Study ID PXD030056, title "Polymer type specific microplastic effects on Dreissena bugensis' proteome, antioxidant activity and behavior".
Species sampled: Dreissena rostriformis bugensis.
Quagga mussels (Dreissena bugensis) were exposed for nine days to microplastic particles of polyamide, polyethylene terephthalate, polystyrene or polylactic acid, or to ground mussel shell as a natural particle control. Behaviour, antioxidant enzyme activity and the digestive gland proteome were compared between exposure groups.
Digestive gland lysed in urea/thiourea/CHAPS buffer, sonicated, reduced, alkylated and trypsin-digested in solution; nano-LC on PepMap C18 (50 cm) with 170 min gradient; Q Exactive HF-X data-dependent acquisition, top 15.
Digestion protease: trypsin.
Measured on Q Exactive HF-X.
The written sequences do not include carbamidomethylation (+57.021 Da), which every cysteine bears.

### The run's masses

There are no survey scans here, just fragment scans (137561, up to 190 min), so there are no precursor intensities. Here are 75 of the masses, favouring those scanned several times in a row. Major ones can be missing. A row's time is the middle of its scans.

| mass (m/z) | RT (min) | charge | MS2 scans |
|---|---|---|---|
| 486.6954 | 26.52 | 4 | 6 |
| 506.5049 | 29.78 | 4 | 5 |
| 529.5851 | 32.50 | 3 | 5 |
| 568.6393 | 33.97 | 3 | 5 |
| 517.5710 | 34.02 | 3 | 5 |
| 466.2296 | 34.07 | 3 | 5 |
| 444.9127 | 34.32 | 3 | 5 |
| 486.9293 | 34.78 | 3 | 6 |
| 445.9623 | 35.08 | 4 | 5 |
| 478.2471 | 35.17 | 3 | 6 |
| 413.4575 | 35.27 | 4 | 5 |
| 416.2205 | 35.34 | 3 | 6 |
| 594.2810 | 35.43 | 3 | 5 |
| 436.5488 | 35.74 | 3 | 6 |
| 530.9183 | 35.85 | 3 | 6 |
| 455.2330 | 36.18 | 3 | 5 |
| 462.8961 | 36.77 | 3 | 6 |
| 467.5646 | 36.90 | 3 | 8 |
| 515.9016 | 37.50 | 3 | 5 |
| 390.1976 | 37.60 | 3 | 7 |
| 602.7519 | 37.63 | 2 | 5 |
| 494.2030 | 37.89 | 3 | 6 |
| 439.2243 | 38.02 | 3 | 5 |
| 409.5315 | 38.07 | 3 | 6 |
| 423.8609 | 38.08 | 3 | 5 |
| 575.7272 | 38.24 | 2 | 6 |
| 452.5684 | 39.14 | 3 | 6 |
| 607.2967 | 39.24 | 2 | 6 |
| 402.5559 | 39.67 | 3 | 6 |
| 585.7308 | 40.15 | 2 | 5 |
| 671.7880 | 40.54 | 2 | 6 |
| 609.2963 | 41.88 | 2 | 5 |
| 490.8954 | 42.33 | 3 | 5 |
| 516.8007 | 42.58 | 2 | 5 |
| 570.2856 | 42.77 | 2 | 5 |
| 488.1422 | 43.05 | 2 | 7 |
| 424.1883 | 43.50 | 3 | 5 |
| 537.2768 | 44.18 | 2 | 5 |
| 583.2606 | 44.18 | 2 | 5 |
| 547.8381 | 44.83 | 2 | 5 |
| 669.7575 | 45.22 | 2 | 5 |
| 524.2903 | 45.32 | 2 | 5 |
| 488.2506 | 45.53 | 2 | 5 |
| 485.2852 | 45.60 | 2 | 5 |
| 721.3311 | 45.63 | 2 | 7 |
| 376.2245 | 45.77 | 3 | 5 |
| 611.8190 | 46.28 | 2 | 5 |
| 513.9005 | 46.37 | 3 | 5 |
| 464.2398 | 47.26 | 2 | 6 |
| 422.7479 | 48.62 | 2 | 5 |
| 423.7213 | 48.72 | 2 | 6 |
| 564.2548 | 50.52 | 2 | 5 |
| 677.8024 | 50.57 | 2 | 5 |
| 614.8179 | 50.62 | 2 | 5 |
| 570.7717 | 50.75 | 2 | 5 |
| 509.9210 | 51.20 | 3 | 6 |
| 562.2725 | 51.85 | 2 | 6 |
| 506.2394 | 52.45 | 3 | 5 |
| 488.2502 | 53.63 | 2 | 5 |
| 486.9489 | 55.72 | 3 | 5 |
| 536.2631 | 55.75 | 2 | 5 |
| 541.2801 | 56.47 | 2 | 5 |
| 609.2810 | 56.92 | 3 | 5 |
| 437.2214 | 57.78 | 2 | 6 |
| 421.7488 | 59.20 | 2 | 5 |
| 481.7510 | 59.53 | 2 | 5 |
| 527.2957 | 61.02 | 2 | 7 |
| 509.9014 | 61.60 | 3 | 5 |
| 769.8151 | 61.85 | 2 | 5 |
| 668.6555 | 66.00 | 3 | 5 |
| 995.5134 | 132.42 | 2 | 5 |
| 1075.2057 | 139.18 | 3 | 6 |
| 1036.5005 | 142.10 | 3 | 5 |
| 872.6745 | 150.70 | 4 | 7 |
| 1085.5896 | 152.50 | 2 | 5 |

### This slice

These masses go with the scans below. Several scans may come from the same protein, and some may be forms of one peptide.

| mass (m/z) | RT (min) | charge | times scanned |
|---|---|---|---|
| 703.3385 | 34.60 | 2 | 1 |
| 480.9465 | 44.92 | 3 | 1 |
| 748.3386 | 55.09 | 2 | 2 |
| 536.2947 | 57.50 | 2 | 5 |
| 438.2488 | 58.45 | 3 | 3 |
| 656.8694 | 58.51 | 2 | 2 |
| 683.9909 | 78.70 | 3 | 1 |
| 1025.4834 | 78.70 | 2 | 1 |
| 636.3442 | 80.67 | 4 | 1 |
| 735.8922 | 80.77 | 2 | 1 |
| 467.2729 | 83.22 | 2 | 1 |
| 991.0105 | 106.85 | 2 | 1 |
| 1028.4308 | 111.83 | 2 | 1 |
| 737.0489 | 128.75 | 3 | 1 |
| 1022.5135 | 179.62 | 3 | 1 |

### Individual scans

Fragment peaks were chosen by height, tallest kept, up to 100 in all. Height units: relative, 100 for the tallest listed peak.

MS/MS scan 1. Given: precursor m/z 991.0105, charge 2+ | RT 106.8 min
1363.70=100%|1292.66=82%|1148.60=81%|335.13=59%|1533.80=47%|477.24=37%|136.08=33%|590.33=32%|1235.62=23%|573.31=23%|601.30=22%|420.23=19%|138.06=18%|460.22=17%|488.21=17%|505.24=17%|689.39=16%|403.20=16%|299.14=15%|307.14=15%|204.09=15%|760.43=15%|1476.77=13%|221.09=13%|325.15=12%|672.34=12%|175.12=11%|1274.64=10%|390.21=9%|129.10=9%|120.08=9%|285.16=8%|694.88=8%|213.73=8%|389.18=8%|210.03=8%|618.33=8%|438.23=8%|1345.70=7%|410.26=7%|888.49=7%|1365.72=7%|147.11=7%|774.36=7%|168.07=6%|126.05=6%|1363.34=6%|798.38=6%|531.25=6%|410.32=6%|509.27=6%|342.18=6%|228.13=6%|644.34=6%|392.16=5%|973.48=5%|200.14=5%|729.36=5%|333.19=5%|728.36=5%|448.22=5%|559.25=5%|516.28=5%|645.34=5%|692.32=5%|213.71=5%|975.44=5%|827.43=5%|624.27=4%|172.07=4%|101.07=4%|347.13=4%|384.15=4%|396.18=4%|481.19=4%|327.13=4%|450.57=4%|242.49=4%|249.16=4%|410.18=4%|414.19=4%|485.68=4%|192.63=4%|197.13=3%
Fragment ions: 175.12 -> y1 +R, 333.19 -> y3 +TG, 390.21 -> y4 +G, 477.24 -> y5 +S, 590.33 -> y6 +I, 689.39 -> y7 +V, 760.43 -> y8 +A, 888.49 -> y9 +Q, 1148.60 -> y11 +PY, 1235.62 -> y12 +S, 1292.66 -> y13 +G, 1363.70 -> y14 +A, 1476.77 -> y15 +I, 1533.80 -> y16 +G, 221.09 -> b2 +YG, 335.13 -> b3 +N, 448.22 -> b4 +I, 505.24 -> b5 +G, 618.33 -> b6 +I, 460.22 -> y5-NH3, 573.31 -> y6-NH3, 1345.70 -> y14-H2O, 488.21 -> b5-NH3, 601.30 -> b6-NH3, 672.34 -> b7-NH3, 728.36 -> b8-H2O, 729.36 -> b8-NH3, 1274.64 -> b13-H2O, 307.14 -> a3, 420.23 -> a4, 172.07 -> internal GN, 200.14 -> internal NI-CO, 228.13 -> internal NI, 285.16 -> internal GNI, 342.18 -> internal GNIG, 389.18 -> internal PYQ, 101.07 -> imm(Q), 136.08 -> imm(Y)
Putative IDs:
- YGNIGIAGSPYQAVISGTGR (prob. 0.99)
From: Filamin-A (DPMN_032751, A0A9D4RKE0, Dreissena polymorpha)

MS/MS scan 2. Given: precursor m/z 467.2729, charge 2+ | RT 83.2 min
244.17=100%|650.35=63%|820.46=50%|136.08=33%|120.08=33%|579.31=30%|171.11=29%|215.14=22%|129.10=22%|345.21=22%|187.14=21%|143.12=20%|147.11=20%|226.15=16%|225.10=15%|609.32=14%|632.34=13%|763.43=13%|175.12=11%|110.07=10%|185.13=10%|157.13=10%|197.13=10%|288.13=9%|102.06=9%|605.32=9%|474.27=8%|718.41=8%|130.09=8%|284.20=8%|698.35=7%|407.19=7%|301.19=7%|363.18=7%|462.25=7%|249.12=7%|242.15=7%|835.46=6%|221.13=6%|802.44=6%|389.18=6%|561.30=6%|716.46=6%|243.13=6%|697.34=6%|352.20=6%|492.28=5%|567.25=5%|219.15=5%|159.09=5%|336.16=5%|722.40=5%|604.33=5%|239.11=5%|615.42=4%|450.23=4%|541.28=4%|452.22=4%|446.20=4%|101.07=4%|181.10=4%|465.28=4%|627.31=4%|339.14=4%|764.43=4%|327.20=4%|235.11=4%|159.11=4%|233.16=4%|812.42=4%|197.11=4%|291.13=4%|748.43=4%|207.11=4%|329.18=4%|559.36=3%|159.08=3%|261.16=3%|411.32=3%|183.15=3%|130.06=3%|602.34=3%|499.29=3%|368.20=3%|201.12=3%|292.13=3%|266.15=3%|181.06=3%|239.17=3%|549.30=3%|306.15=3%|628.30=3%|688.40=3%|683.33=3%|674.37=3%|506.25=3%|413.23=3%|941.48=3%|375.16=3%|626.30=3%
Fragment ions: 147.11 -> y1 +K, 244.17 -> y2 +P, 345.21 -> y3 +T, 492.28 -> y4 +F, 579.31 -> y5 +S, 650.35 -> y6 +A, 763.43 -> y7 +I, 820.46 -> y8 +G, 171.11 -> b2 +LG, 284.20 -> b3 +I, 129.10 -> y1-H2O, 130.09 -> y1-NH3, 226.15 -> y2-H2O, 327.20 -> y3-H2O, 474.27 -> y4-H2O, 561.30 -> y5-H2O, 632.34 -> y6-H2O, 802.44 -> y8-H2O, 143.12 -> a2, 157.13 -> internal IA-CO, 159.08 -> internal AS, 185.13 -> internal IA, 207.11 -> internal SF-CO, 221.13 -> internal FT-CO, 235.11 -> internal SF, 242.15 -> internal GIA, 249.12 -> internal FT, 329.18 -> internal GIAS, 336.16 -> internal SFT, 407.19 -> internal ASFT, 120.08 -> imm(F)
Putative IDs:
- LGIASFTPK (prob. 0.99)
From: Filamin-A (DPMN_032751, A0A9D4RKE0, Dreissena polymorpha)
Likely interfering peptide: SHNLDLELEIACYRK, 4+, precursor 465.99. Ions: 225.10 -> b2, 339.14 -> b3, 452.22 -> b4, 567.25 -> b5, 626.30 -> y4, 697.34 -> y5

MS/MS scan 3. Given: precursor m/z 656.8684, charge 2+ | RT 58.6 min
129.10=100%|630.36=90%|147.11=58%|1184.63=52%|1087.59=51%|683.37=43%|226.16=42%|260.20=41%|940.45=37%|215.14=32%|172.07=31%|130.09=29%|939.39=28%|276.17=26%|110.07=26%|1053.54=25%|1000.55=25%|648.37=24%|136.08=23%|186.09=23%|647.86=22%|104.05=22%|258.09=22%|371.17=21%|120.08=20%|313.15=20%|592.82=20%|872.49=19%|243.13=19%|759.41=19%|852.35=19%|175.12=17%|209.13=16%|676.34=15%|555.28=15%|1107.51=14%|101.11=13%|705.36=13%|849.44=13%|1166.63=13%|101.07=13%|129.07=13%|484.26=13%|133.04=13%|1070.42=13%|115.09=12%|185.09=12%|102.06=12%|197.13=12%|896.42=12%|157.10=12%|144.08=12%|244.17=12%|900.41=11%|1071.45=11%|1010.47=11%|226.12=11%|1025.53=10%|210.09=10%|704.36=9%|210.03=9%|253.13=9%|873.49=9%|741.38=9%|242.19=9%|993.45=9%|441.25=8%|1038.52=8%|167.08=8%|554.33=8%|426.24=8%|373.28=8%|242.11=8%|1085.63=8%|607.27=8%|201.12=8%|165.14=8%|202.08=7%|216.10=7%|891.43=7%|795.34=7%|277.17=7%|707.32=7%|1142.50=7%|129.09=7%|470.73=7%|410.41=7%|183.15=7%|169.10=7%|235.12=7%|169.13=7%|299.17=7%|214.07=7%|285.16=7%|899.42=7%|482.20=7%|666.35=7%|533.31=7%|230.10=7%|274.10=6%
Fragment ions: 147.11 -> y1 +K, 260.20 -> y2 +L, 373.28 -> y3 +I, 533.31 -> y4 +C, 630.36 -> y5 +P, 759.41 -> y6 +E, 872.49 -> y7 +I, 1000.55 -> y9 +GA, 1087.59 -> y10 +S, 1184.63 -> y11 +P, 592.82 -> y11 2+, 226.16 -> b2 +KP, 441.25 -> b5 +SGA, 554.33 -> b6 +I, 683.37 -> b7 +E, 940.45 -> b9 +PC, 470.73 -> b9 2+, 1053.54 -> b10 +I, 1166.63 -> b11 +L, 129.10 -> y1-H2O, 130.09 -> y1-NH3, 242.19 -> y2-H2O, 209.13 -> b2-NH3, 666.35 -> b7-NH3, 101.11 -> a1, 647.86 -> precursor-H2O 2+, 101.07 -> internal GA-CO, 129.07 -> internal GA, 157.10 -> internal PS-CO, 167.08 -> internal PS-H2O, 185.09 -> internal PS, 215.14 -> internal IE-CO, 216.10 -> internal SGA, 230.10 -> internal PC-CO, 242.11 -> internal PSG, 243.13 -> internal IE, 258.09 -> internal PC, 313.15 -> internal PSGA, 371.17 -> internal PCI, 426.24 -> internal PSGAI, 484.26 -> internal PCIL, 555.28 -> internal PSGAIE, 102.06 -> imm(E), 133.04 -> imm(C(cam)), 648.37 -> precursor-H2O 2+ M+1
Putative IDs:
- KPSGAIEPCILK (prob. 0.99)
From: Filamin-A (DPMN_032751, A0A9D4RKE0, Dreissena polymorpha)

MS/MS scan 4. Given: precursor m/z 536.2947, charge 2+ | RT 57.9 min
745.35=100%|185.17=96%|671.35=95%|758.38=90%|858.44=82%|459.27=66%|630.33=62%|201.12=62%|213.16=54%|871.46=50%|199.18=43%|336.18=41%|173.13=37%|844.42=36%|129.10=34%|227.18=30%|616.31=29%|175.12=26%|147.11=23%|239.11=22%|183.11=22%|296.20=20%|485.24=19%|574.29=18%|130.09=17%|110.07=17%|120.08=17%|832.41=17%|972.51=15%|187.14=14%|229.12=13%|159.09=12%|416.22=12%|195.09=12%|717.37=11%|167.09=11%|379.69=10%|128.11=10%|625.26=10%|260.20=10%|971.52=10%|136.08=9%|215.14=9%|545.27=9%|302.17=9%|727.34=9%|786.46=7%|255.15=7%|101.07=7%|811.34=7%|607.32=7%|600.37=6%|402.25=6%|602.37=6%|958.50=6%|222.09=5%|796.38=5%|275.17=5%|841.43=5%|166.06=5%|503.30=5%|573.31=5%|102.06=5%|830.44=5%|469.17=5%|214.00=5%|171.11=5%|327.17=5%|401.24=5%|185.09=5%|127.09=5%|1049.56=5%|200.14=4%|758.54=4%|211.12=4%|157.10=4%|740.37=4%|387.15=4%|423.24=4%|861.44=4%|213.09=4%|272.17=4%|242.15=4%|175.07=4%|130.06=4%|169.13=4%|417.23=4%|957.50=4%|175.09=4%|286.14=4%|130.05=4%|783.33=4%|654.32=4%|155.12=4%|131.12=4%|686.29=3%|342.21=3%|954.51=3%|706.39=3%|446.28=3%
Fragment ions: 175.12 -> y1 +R, 402.25 -> y4 +GVA, 459.27 -> y5 +G, 574.29 -> y6 +D, 671.35 -> y7 +P, 336.18 -> y7 2+, 758.38 -> y8 +S, 379.69 -> y8 2+, 871.46 -> y9 +I, 972.51 -> y10 +T, 201.12 -> b2 +VT, 401.24 -> b4 +IS, 654.32 -> y7-NH3, 327.17 -> y7-H2O 2+, 740.37 -> y8-H2O, 954.51 -> y10-H2O, 183.11 -> b2-H2O, 296.20 -> b3-H2O, 173.13 -> a2, 302.17 -> internal TIS
Putative IDs:
- VTISPDGGVAR (prob. 0.99)
From: Filamin-A (DPMN_032751, A0A9D4RKE0, Dreissena polymorpha)

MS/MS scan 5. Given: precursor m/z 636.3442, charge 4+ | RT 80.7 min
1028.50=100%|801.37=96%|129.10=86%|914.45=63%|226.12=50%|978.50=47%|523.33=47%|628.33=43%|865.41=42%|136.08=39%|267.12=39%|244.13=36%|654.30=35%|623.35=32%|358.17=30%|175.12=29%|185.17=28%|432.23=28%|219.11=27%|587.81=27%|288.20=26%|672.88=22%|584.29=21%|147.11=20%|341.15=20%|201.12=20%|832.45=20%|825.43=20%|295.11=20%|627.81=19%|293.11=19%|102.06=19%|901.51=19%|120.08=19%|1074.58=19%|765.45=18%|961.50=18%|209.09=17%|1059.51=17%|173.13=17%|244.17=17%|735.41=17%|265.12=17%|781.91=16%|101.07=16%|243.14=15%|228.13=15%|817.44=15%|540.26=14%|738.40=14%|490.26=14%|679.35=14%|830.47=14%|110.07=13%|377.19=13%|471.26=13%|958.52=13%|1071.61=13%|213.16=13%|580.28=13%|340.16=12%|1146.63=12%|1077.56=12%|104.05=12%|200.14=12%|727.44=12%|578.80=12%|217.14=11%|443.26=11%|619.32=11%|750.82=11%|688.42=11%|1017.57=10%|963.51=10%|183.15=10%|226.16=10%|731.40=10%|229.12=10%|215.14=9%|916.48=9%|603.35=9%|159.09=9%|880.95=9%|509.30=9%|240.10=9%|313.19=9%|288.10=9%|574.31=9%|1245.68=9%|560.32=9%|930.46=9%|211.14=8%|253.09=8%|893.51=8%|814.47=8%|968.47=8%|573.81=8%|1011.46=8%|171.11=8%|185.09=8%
Fragment ions: 147.11 -> y1 +K, 432.23 -> y4 +PGM, 560.32 -> y5 +K, 688.42 -> y6 +K, 1017.57 -> y9 +TVE, 509.30 -> y9 2+, 1146.63 -> y10 +E, 573.81 -> y10 2+, 1245.68 -> y11 +V, 623.35 -> y11 2+, 672.88 -> y12 2+ +V, 738.40 -> y13 2+ +M, 781.91 -> y14 2+ +S, 825.43 -> y15 2+ +S, 226.16 -> b2 +KP, 313.19 -> b3 +S, 523.33 -> b5 +PI, 765.45 -> b7 +LE, 893.51 -> b8 +Q, 129.10 -> y1-H2O, 880.95 -> y16-NH3 2+, 963.51 -> b9-NH3, 101.07 -> imm(Q), 102.06 -> imm(E), 104.05 -> imm(M), 574.31 -> y10 2+ M+1
Putative IDs:
- KPSPILEQSSMVVETVEKKPGMK (prob. 0.99)
From: Filamin-A (DPMN_032751, A0A9D4RKE0, Dreissena polymorpha)

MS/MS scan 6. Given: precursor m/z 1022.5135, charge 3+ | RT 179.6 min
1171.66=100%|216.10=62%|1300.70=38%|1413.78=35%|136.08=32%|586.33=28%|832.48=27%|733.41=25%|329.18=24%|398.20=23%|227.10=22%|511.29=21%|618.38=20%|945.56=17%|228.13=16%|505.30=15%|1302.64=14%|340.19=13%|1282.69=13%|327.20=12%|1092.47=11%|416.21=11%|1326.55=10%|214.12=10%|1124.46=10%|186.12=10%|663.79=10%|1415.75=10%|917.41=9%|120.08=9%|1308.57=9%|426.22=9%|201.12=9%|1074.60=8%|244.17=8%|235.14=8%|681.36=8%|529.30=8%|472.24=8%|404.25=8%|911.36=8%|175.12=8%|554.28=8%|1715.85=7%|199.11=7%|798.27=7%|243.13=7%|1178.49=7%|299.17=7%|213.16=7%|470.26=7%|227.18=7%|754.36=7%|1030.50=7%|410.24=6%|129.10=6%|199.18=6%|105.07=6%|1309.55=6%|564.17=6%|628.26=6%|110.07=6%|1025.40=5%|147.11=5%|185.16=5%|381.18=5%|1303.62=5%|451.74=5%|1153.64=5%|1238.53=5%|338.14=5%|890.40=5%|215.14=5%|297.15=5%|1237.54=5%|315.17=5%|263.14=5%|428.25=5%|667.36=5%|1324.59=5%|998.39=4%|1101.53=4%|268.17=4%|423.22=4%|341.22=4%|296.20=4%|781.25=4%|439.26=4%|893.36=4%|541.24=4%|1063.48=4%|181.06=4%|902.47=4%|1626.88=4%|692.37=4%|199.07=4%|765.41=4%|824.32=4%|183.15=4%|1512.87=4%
Fragment ions: 147.11 -> y1 +K, 404.25 -> y4 +GSL, 505.30 -> y5 +T, 618.38 -> y6 +L, 733.41 -> y7 +D, 832.48 -> y8 +V, 945.56 -> y9 +I, 1074.60 -> y10 +E, 1171.66 -> y11 +P, 586.33 -> y11 2+, 1300.70 -> y12 +E, 1413.78 -> y13 +L, 1512.87 -> y14 +V, 1626.88 -> y15 +N, 216.10 -> b2 +SQ, 329.18 -> b3 +I, 416.21 -> b4 +S, 529.30 -> b5 +I, 890.40 -> b8 +SNC, 1092.47 -> b10 +SD, 1326.55 -> b12 +YA, 129.10 -> y1-H2O, 1153.64 -> y11-H2O, 1282.69 -> y12-H2O, 199.07 -> b2-NH3, 398.20 -> b4-H2O, 511.29 -> b5-H2O, 1308.57 -> b12-H2O, 1309.55 -> b12-NH3, 185.16 -> internal VL-CO, 186.12 -> internal NV-CO, 199.11 -> internal EP-CO, 201.12 -> internal IS, 213.16 -> internal VL, 214.12 -> internal NV, 215.14 -> internal LT, 227.10 -> internal EP, 228.13 -> internal LN, 243.13 -> internal LE, 297.15 -> internal ISN-H2O, 299.17 -> internal ALN, 315.17 -> internal ISN, 327.20 -> internal LNV, 340.19 -> internal LEP, 439.26 -> internal VLEP, 554.28 -> internal PEIVD, 136.08 -> imm(Y)
Putative IDs:
- SQISISNCSDYALNVLEPEIVDLTGSLK (prob. 0.99)
From: Filamin-A (DPMN_032751, A0A9D4RKE0, Dreissena polymorpha)

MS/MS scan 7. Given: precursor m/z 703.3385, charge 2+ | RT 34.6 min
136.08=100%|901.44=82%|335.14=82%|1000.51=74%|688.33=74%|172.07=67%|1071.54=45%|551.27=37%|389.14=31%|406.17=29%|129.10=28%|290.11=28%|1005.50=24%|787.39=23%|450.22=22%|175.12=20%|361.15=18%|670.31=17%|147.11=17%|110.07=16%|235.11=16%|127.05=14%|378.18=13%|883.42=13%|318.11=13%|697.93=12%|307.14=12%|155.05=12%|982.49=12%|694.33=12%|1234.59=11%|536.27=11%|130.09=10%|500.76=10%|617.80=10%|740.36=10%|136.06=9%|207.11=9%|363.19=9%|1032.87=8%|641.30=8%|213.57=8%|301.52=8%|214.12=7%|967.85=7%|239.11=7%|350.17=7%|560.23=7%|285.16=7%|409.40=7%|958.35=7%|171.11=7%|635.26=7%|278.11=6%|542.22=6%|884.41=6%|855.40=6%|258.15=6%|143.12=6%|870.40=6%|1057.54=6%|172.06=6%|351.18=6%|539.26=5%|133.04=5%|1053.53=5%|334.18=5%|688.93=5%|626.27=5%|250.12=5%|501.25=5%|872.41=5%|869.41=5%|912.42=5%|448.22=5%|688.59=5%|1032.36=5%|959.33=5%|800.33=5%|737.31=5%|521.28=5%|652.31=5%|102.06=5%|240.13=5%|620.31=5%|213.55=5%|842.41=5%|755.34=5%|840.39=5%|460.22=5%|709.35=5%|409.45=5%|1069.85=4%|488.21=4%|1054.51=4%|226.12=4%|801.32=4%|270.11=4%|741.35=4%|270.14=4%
Fragment ions: 147.11 -> y1 +K, 363.19 -> y3 +SE, 450.22 -> y4 +S, 551.27 -> y5 +T, 688.33 -> y6 +H, 787.39 -> y7 +V, 901.44 -> y8 +N, 1000.51 -> y9 +V, 500.76 -> y9 2+, 1071.54 -> y10 +A, 536.27 -> y10 2+, 617.80 -> y11 2+ +Y, 172.07 -> b2 +GN, 335.14 -> b3 +Y, 406.17 -> b4 +A, 129.10 -> y1-H2O, 130.09 -> y1-NH3, 258.15 -> y2-H2O, 670.31 -> y6-H2O, 883.42 -> y8-H2O, 884.41 -> y8-NH3, 982.49 -> y9-H2O, 1053.53 -> y10-H2O, 1054.51 -> y10-NH3, 155.05 -> b2-NH3, 318.11 -> b3-NH3, 389.14 -> b4-NH3, 488.21 -> b5-NH3, 307.14 -> a3, 378.18 -> a4, 694.33 -> precursor-H2O 2+, 143.12 -> internal AV-CO, 171.11 -> internal AV, 207.11 -> internal YA-CO, 214.12 -> internal VN, 235.11 -> internal YA, 239.11 -> internal HT, 250.12 -> internal NY-CO, 278.11 -> internal NY, 285.16 -> internal AVN, 334.18 -> internal YAV, 351.18 -> internal NVH, 448.22 -> internal NYAV, 102.06 -> imm(E), 110.07 -> imm(H), 136.08 -> imm(Y)
Putative IDs:
- GNYAVNVHTSSEK (prob. 0.99)
From: Filamin-A (DPMN_032751, A0A9D4RKE0, Dreissena polymorpha)

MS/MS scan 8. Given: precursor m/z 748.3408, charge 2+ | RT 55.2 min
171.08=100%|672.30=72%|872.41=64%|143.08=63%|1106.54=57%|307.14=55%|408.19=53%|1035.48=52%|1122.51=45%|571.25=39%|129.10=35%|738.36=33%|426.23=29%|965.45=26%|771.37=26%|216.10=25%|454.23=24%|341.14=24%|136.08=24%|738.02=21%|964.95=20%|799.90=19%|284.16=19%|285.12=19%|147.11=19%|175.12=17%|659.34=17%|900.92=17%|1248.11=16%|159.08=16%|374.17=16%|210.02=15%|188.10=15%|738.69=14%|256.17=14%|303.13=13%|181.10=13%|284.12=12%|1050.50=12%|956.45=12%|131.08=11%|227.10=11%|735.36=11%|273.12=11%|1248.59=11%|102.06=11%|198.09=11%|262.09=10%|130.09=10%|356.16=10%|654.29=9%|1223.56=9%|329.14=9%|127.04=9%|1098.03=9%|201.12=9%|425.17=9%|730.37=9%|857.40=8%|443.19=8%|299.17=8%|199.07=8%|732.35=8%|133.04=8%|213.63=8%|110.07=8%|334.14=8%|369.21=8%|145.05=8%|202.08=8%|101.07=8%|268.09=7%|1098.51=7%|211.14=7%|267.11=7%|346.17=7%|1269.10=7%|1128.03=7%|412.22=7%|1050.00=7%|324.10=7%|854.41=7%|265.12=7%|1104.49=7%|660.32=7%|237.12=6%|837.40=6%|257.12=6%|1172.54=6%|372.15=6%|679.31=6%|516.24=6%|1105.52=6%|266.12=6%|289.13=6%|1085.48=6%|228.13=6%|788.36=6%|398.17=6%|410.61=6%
Fragment ions: 147.11 -> y1 +K, 307.14 -> y2 +C, 408.19 -> y3 +T, 571.25 -> y4 +Y, 672.30 -> y5 +T, 771.37 -> y6 +V, 872.41 -> y7 +T, 1035.48 -> y8 +Y, 1122.51 -> y9 +S, 1223.56 -> y10 +T, 159.08 -> b2 +AS, 273.12 -> b3 +N, 374.17 -> b4 +T, 129.10 -> y1-H2O, 130.09 -> y1-NH3, 289.13 -> y2-H2O, 654.29 -> y5-H2O, 854.41 -> y7-H2O, 1104.49 -> y9-H2O, 356.16 -> b4-H2O, 443.19 -> b5-H2O, 131.08 -> a2, 346.17 -> a4, 285.12 -> internal SNT-H2O, 303.13 -> internal SNT, 133.04 -> imm(C(cam)), 136.08 -> imm(Y)
Putative IDs:
- ASNTSYTVTYTCK (prob. 0.99)
From: Filamin-A (DPMN_032751, A0A9D4RKE0, Dreissena polymorpha)

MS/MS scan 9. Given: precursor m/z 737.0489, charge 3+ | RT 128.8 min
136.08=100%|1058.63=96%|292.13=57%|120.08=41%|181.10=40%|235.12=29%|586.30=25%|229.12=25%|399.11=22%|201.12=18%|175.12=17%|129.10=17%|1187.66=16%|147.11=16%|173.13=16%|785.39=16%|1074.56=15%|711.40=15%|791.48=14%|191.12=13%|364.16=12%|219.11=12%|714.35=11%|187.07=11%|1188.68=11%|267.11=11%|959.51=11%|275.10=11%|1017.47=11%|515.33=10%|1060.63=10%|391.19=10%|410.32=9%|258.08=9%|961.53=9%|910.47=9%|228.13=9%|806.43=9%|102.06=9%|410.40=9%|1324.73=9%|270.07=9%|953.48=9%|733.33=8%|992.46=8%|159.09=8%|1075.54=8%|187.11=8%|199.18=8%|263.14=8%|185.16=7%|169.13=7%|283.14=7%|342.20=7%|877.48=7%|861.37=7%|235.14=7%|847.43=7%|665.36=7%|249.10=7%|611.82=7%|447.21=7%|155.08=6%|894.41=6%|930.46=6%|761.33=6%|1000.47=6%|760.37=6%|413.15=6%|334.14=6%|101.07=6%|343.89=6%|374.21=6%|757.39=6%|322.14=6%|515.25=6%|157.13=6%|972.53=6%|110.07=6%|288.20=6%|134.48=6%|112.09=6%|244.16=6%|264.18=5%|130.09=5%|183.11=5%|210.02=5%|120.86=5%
Fragment ions: 175.12 -> y1 +R, 288.20 -> y2 +I, 515.33 -> y4 +LN, 791.48 -> y6 +YI, 1058.63 -> y9 +PGI, 1187.66 -> y10 +E, 1324.73 -> y11 +H, 711.40 -> y12 2+ +P, 959.51 -> y16 2+, 292.13 -> b2 +YQ, 391.19 -> b3 +V, 275.10 -> b2-NH3, 364.16 -> internal PHE, 101.07 -> imm(Q), 102.06 -> imm(E), 110.07 -> imm(H), 112.09 -> imm(R-NH3), 120.08 -> imm(F), 136.08 -> imm(Y)
Putative IDs:
- YQVYFSPHEPGIYILNIR (prob. 0.99)
From: Filamin-A (DPMN_032751, A0A9D4RKE0, Dreissena polymorpha)

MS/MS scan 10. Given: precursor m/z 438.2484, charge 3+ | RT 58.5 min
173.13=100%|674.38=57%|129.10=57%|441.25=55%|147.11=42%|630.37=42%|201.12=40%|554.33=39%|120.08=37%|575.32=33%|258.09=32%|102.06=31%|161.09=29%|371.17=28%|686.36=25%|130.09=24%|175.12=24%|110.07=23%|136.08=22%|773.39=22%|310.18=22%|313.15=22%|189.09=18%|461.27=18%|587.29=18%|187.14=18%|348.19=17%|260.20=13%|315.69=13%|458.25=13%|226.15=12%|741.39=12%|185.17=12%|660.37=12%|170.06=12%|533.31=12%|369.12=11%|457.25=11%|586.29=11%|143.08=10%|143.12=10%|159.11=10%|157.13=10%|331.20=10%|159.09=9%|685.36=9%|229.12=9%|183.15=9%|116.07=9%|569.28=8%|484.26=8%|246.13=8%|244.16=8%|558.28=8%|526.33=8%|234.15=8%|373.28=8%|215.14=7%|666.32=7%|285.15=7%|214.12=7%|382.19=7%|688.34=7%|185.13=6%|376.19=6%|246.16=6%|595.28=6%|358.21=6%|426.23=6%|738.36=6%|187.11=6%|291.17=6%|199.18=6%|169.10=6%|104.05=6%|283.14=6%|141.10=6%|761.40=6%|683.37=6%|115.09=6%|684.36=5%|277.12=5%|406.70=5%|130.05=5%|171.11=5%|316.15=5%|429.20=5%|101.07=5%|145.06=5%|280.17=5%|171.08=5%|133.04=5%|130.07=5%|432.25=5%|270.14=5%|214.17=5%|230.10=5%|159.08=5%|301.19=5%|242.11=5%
The same neutral mass as scan 3, in a different charge state and at about the same time. Shared peaks include that scan's b5, b6, b7, y1, y2, y3, y4 and y5.
Fragment ions: 147.11 -> y1 +K, 260.20 -> y2 +L, 373.28 -> y3 +I, 187.14 -> y3 2+, 533.31 -> y4 +C, 630.37 -> y5 +P, 315.69 -> y5 2+, 226.15 -> b2 +KP, 441.25 -> b5 +SGA, 554.33 -> b6 +I, 683.37 -> b7 +E, 129.10 -> y1-H2O, 130.09 -> y1-NH3, 741.39 -> y6-H2O, 526.33 -> a6, 242.11 -> internal PSG, 313.15 -> internal PSGA, 371.17 -> internal PCI, 426.23 -> internal PSGAI, 484.26 -> internal PCIL, 102.06 -> imm(E), 133.04 -> imm(C(cam))
Putative IDs:
- KPSGAIEPCILK (prob. 0.99)
From: Filamin-A (DPMN_032751, A0A9D4RKE0, Dreissena polymorpha)

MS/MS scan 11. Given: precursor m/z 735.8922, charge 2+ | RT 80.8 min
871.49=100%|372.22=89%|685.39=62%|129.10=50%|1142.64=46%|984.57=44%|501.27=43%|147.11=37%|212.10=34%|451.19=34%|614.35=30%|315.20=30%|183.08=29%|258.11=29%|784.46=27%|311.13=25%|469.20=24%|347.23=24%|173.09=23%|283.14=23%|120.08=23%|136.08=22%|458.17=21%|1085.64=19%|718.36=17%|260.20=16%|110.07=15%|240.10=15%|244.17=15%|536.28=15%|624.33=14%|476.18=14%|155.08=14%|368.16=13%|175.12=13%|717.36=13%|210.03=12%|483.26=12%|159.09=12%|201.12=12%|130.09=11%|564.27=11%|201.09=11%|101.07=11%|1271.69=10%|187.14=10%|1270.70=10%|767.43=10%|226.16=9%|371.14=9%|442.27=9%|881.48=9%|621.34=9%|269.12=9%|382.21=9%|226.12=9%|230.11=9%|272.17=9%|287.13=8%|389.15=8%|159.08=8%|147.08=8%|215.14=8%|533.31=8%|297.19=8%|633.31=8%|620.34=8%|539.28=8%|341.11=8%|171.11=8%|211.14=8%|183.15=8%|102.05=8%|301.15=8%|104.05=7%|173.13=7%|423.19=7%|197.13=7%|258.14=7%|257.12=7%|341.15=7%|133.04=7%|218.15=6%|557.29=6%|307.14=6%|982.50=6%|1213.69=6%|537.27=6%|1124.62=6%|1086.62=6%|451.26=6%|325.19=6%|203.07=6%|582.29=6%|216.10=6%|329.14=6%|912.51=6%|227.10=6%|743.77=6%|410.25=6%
Fragment ions: no ion series assigned
Putative IDs: not identified

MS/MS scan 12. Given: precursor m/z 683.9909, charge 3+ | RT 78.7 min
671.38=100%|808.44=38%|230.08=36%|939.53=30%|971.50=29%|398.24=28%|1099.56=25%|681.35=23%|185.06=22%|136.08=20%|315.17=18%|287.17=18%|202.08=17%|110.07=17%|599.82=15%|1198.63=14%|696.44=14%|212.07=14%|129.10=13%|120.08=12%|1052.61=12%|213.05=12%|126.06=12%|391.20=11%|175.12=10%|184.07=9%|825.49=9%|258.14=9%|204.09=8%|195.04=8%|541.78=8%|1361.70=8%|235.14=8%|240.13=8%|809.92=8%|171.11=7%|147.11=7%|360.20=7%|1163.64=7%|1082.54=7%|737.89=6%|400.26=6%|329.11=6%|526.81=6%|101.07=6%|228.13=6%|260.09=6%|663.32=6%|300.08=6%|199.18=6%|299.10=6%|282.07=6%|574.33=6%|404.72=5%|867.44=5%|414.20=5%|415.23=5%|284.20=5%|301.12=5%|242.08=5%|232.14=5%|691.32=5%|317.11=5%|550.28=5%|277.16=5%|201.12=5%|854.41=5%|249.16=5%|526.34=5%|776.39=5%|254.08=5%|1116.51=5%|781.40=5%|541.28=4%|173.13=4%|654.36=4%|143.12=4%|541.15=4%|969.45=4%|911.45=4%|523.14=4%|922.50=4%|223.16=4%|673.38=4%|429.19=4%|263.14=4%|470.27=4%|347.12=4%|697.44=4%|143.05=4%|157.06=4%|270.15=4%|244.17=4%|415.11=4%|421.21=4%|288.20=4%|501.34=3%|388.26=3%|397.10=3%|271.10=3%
Fragment ions: 175.12 -> y1 +R, 232.14 -> y2 +G, 360.20 -> y3 +Q, 574.33 -> y5 +TI, 671.38 -> y6 +P, 808.44 -> y7 +H, 404.72 -> y7 2+, 971.50 -> y8 +Y, 1099.56 -> y9 +Q, 550.28 -> y9 2+, 1198.63 -> y10 +V, 599.82 -> y10 2+, 1361.70 -> y11 +Y, 681.35 -> y11 2+, 737.89 -> y12 2+ +I, 781.40 -> y13 2+ +S, 809.92 -> y14 2+ +G, 230.08 -> b2 +DN, 317.11 -> b3 +S, 654.36 -> y6-NH3, 1082.54 -> y9-NH3, 541.28 -> y9-H2O 2+, 541.78 -> y9-NH3 2+, 212.07 -> b2-H2O, 213.05 -> b2-NH3, 299.10 -> b3-H2O, 300.08 -> b3-NH3, 415.11 -> b4-NH3, 202.08 -> a2, 173.13 -> internal SI-CO, 201.12 -> internal SI, 228.13 -> internal VQ, 235.14 -> internal YV-CO, 240.13 -> internal GSI-H2O, 242.08 -> internal SDG-H2O, 249.16 -> internal IY-CO, 258.14 -> internal GSI, 260.09 -> internal SDG, 263.14 -> internal YV, 277.16 -> internal IY, 347.12 -> internal SDGS, 391.20 -> internal YVQ, 421.21 -> internal GSIY, 429.19 -> internal QYH, 101.07 -> imm(Q), 110.07 -> imm(H), 136.08 -> imm(Y)
Putative IDs:
- DNSDGSIYVQYHPTIQGR (prob. 0.99)
From: Filamin-A (DPMN_032751, A0A9D4RKE0, Dreissena polymorpha)

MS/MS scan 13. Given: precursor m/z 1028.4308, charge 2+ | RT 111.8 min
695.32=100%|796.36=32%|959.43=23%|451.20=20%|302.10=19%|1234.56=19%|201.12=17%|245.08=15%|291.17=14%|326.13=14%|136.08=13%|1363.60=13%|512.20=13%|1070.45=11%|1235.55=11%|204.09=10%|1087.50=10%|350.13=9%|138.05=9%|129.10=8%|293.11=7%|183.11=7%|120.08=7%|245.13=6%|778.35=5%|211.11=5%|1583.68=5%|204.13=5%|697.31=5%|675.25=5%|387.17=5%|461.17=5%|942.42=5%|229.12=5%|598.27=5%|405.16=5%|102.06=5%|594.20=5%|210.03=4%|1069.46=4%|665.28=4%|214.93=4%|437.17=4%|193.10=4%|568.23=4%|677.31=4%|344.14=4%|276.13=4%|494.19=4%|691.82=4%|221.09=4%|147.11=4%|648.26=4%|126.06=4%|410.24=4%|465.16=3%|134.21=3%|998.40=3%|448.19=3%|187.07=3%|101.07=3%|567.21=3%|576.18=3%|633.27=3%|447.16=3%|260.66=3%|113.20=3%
Fragment ions: no ion series assigned
Putative IDs: none found

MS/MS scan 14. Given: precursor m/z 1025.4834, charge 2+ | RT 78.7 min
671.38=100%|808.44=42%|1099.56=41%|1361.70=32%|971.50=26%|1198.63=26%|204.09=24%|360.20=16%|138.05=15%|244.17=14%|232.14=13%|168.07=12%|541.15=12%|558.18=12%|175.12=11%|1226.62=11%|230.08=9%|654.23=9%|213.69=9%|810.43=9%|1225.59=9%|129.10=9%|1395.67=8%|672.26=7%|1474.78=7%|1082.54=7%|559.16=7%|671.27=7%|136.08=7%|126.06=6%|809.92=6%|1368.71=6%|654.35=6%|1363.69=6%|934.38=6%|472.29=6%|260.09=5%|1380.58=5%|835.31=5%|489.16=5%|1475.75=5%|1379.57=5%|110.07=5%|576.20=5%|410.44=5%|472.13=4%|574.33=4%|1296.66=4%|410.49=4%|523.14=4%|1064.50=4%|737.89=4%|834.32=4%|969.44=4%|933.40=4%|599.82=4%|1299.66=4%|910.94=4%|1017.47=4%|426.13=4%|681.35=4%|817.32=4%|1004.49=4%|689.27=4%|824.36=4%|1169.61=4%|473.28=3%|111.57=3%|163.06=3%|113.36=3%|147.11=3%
Same neutral mass as scan 12, at another charge and at about the same time. Shared peaks include that scan's y8, y9, y10, y10 2+, y11, y11 2+, y12 2+ and y14 2+.
Fragment ions: 175.12 -> y1 +R, 232.14 -> y2 +G, 360.20 -> y3 +Q, 473.28 -> y4 +I, 574.33 -> y5 +T, 671.38 -> y6 +P, 808.44 -> y7 +H, 971.50 -> y8 +Y, 1099.56 -> y9 +Q, 1198.63 -> y10 +V, 599.82 -> y10 2+, 1361.70 -> y11 +Y, 681.35 -> y11 2+, 1474.78 -> y12 +I, 737.89 -> y12 2+, 809.92 -> y14 2+ +GS, 910.94 -> y16 2+ +SD, 230.08 -> b2 +DN, 489.16 -> b5 +SDG, 576.20 -> b6 +S, 689.27 -> b7 +I, 1379.57 -> b12, 654.35 -> y6-NH3, 1082.54 -> y9-NH3, 472.13 -> b5-NH3, 558.18 -> b6-H2O, 559.16 -> b6-NH3, 671.27 -> b7-H2O, 672.26 -> b7-NH3, 834.32 -> b8-H2O, 835.31 -> b8-NH3, 933.40 -> b9-H2O, 934.38 -> b9-NH3, 260.09 -> internal SDG, 110.07 -> imm(H), 136.08 -> imm(Y), 1380.58 -> b12 M+1
Putative IDs:
- DNSDGSIYVQYHPTIQGR (prob. 0.99)
From: Filamin-A (DPMN_032751, A0A9D4RKE0, Dreissena polymorpha)

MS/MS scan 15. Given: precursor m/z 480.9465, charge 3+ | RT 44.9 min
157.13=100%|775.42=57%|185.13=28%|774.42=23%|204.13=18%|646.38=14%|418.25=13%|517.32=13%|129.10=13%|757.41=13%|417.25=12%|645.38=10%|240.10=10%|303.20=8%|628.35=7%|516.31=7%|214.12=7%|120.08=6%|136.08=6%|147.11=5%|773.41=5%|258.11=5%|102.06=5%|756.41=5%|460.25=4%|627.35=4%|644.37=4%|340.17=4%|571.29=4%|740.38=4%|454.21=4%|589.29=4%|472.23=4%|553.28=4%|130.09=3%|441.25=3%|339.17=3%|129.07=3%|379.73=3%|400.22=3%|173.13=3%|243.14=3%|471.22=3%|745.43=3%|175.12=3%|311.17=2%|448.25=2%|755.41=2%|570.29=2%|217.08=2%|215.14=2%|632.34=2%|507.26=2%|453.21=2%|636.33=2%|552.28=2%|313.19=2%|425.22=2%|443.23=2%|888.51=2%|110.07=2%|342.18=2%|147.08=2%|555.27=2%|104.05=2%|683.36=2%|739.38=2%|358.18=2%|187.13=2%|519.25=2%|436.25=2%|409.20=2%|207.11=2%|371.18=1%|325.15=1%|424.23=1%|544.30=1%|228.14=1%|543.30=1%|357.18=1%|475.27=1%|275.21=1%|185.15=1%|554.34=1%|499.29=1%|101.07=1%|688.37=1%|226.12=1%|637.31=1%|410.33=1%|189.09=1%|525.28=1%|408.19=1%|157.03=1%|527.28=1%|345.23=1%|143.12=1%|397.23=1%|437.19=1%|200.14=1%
Relative to scan 10, this peptide measures about 128.09 Da heavier. Shared peaks include scan 10's b5, b7 and y1. Moved by the same mass, divided by the ion's charge: scan 10's y5 2+ to 379.73 (y6 2+ here).
Fragment ions: 147.11 -> y1 +K, 275.21 -> y2 +K, 379.73 -> y6 2+, 313.19 -> b3 +KPS, 441.25 -> b5 +GA, 683.36 -> b7 +IE, 527.28 -> b10 2+ +PCI, 129.10 -> y1-H2O, 130.09 -> y1-NH3, 644.37 -> y5-NH3, 424.23 -> b5-NH3, 475.27 -> precursor-NH3 3+, 102.06 -> imm(E)
Putative IDs:
- KPSGAIEPCILKK (prob. 0.90)
From: Filamin-A (DPMN_032751, A0A9D4RKE0, Dreissena polymorpha)

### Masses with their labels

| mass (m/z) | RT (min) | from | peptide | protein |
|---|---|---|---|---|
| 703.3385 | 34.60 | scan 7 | GNYAVNVHTSSEK | Filamin-A (A0A9D4RKE0) |
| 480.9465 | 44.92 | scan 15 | KPSGAIEPCILKK | Filamin-A (A0A9D4RKE0) |
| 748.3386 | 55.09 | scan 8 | ASNTSYTVTYTCK | Filamin-A (A0A9D4RKE0) |
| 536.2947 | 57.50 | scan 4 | VTISPDGGVAR | Filamin-A (A0A9D4RKE0) |
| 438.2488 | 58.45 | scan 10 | KPSGAIEPCILK | Filamin-A (A0A9D4RKE0) |
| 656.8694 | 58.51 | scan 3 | KPSGAIEPCILK | Filamin-A (A0A9D4RKE0) |
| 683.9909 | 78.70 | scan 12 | DNSDGSIYVQYHPTIQGR | Filamin-A (A0A9D4RKE0) |
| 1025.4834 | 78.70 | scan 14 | DNSDGSIYVQYHPTIQGR | Filamin-A (A0A9D4RKE0) |
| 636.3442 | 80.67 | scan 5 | KPSPILEQSSMVVETVEKKPGMK | Filamin-A (A0A9D4RKE0) |
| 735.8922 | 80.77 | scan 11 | unlabelled | - |
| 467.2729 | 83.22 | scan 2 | LGIASFTPK | Filamin-A (A0A9D4RKE0) |
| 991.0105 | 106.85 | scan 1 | YGNIGIAGSPYQAVISGTGR | Filamin-A (A0A9D4RKE0) |
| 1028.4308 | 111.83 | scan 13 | unlabelled | - |
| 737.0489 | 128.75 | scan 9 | YQVYFSPHEPGIYILNIR | Filamin-A (A0A9D4RKE0) |
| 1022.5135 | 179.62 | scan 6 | SQISISNCSDYALNVLEPEIVDLTGSLK | Filamin-A (A0A9D4RKE0) |

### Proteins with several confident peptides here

- Scans 1, 2, 3, 4, 5, 6, 7, 8, 9, 10, 12, 14 and 15: 11 peptides of Filamin-A (DPMN_032751, A0A9D4RKE0, Dreissena polymorpha). These scans cover residues 30-47, 167-207, 213-221, 224-236, 309-326, 532-542, 708-750 and 812-824 of its 916 residues.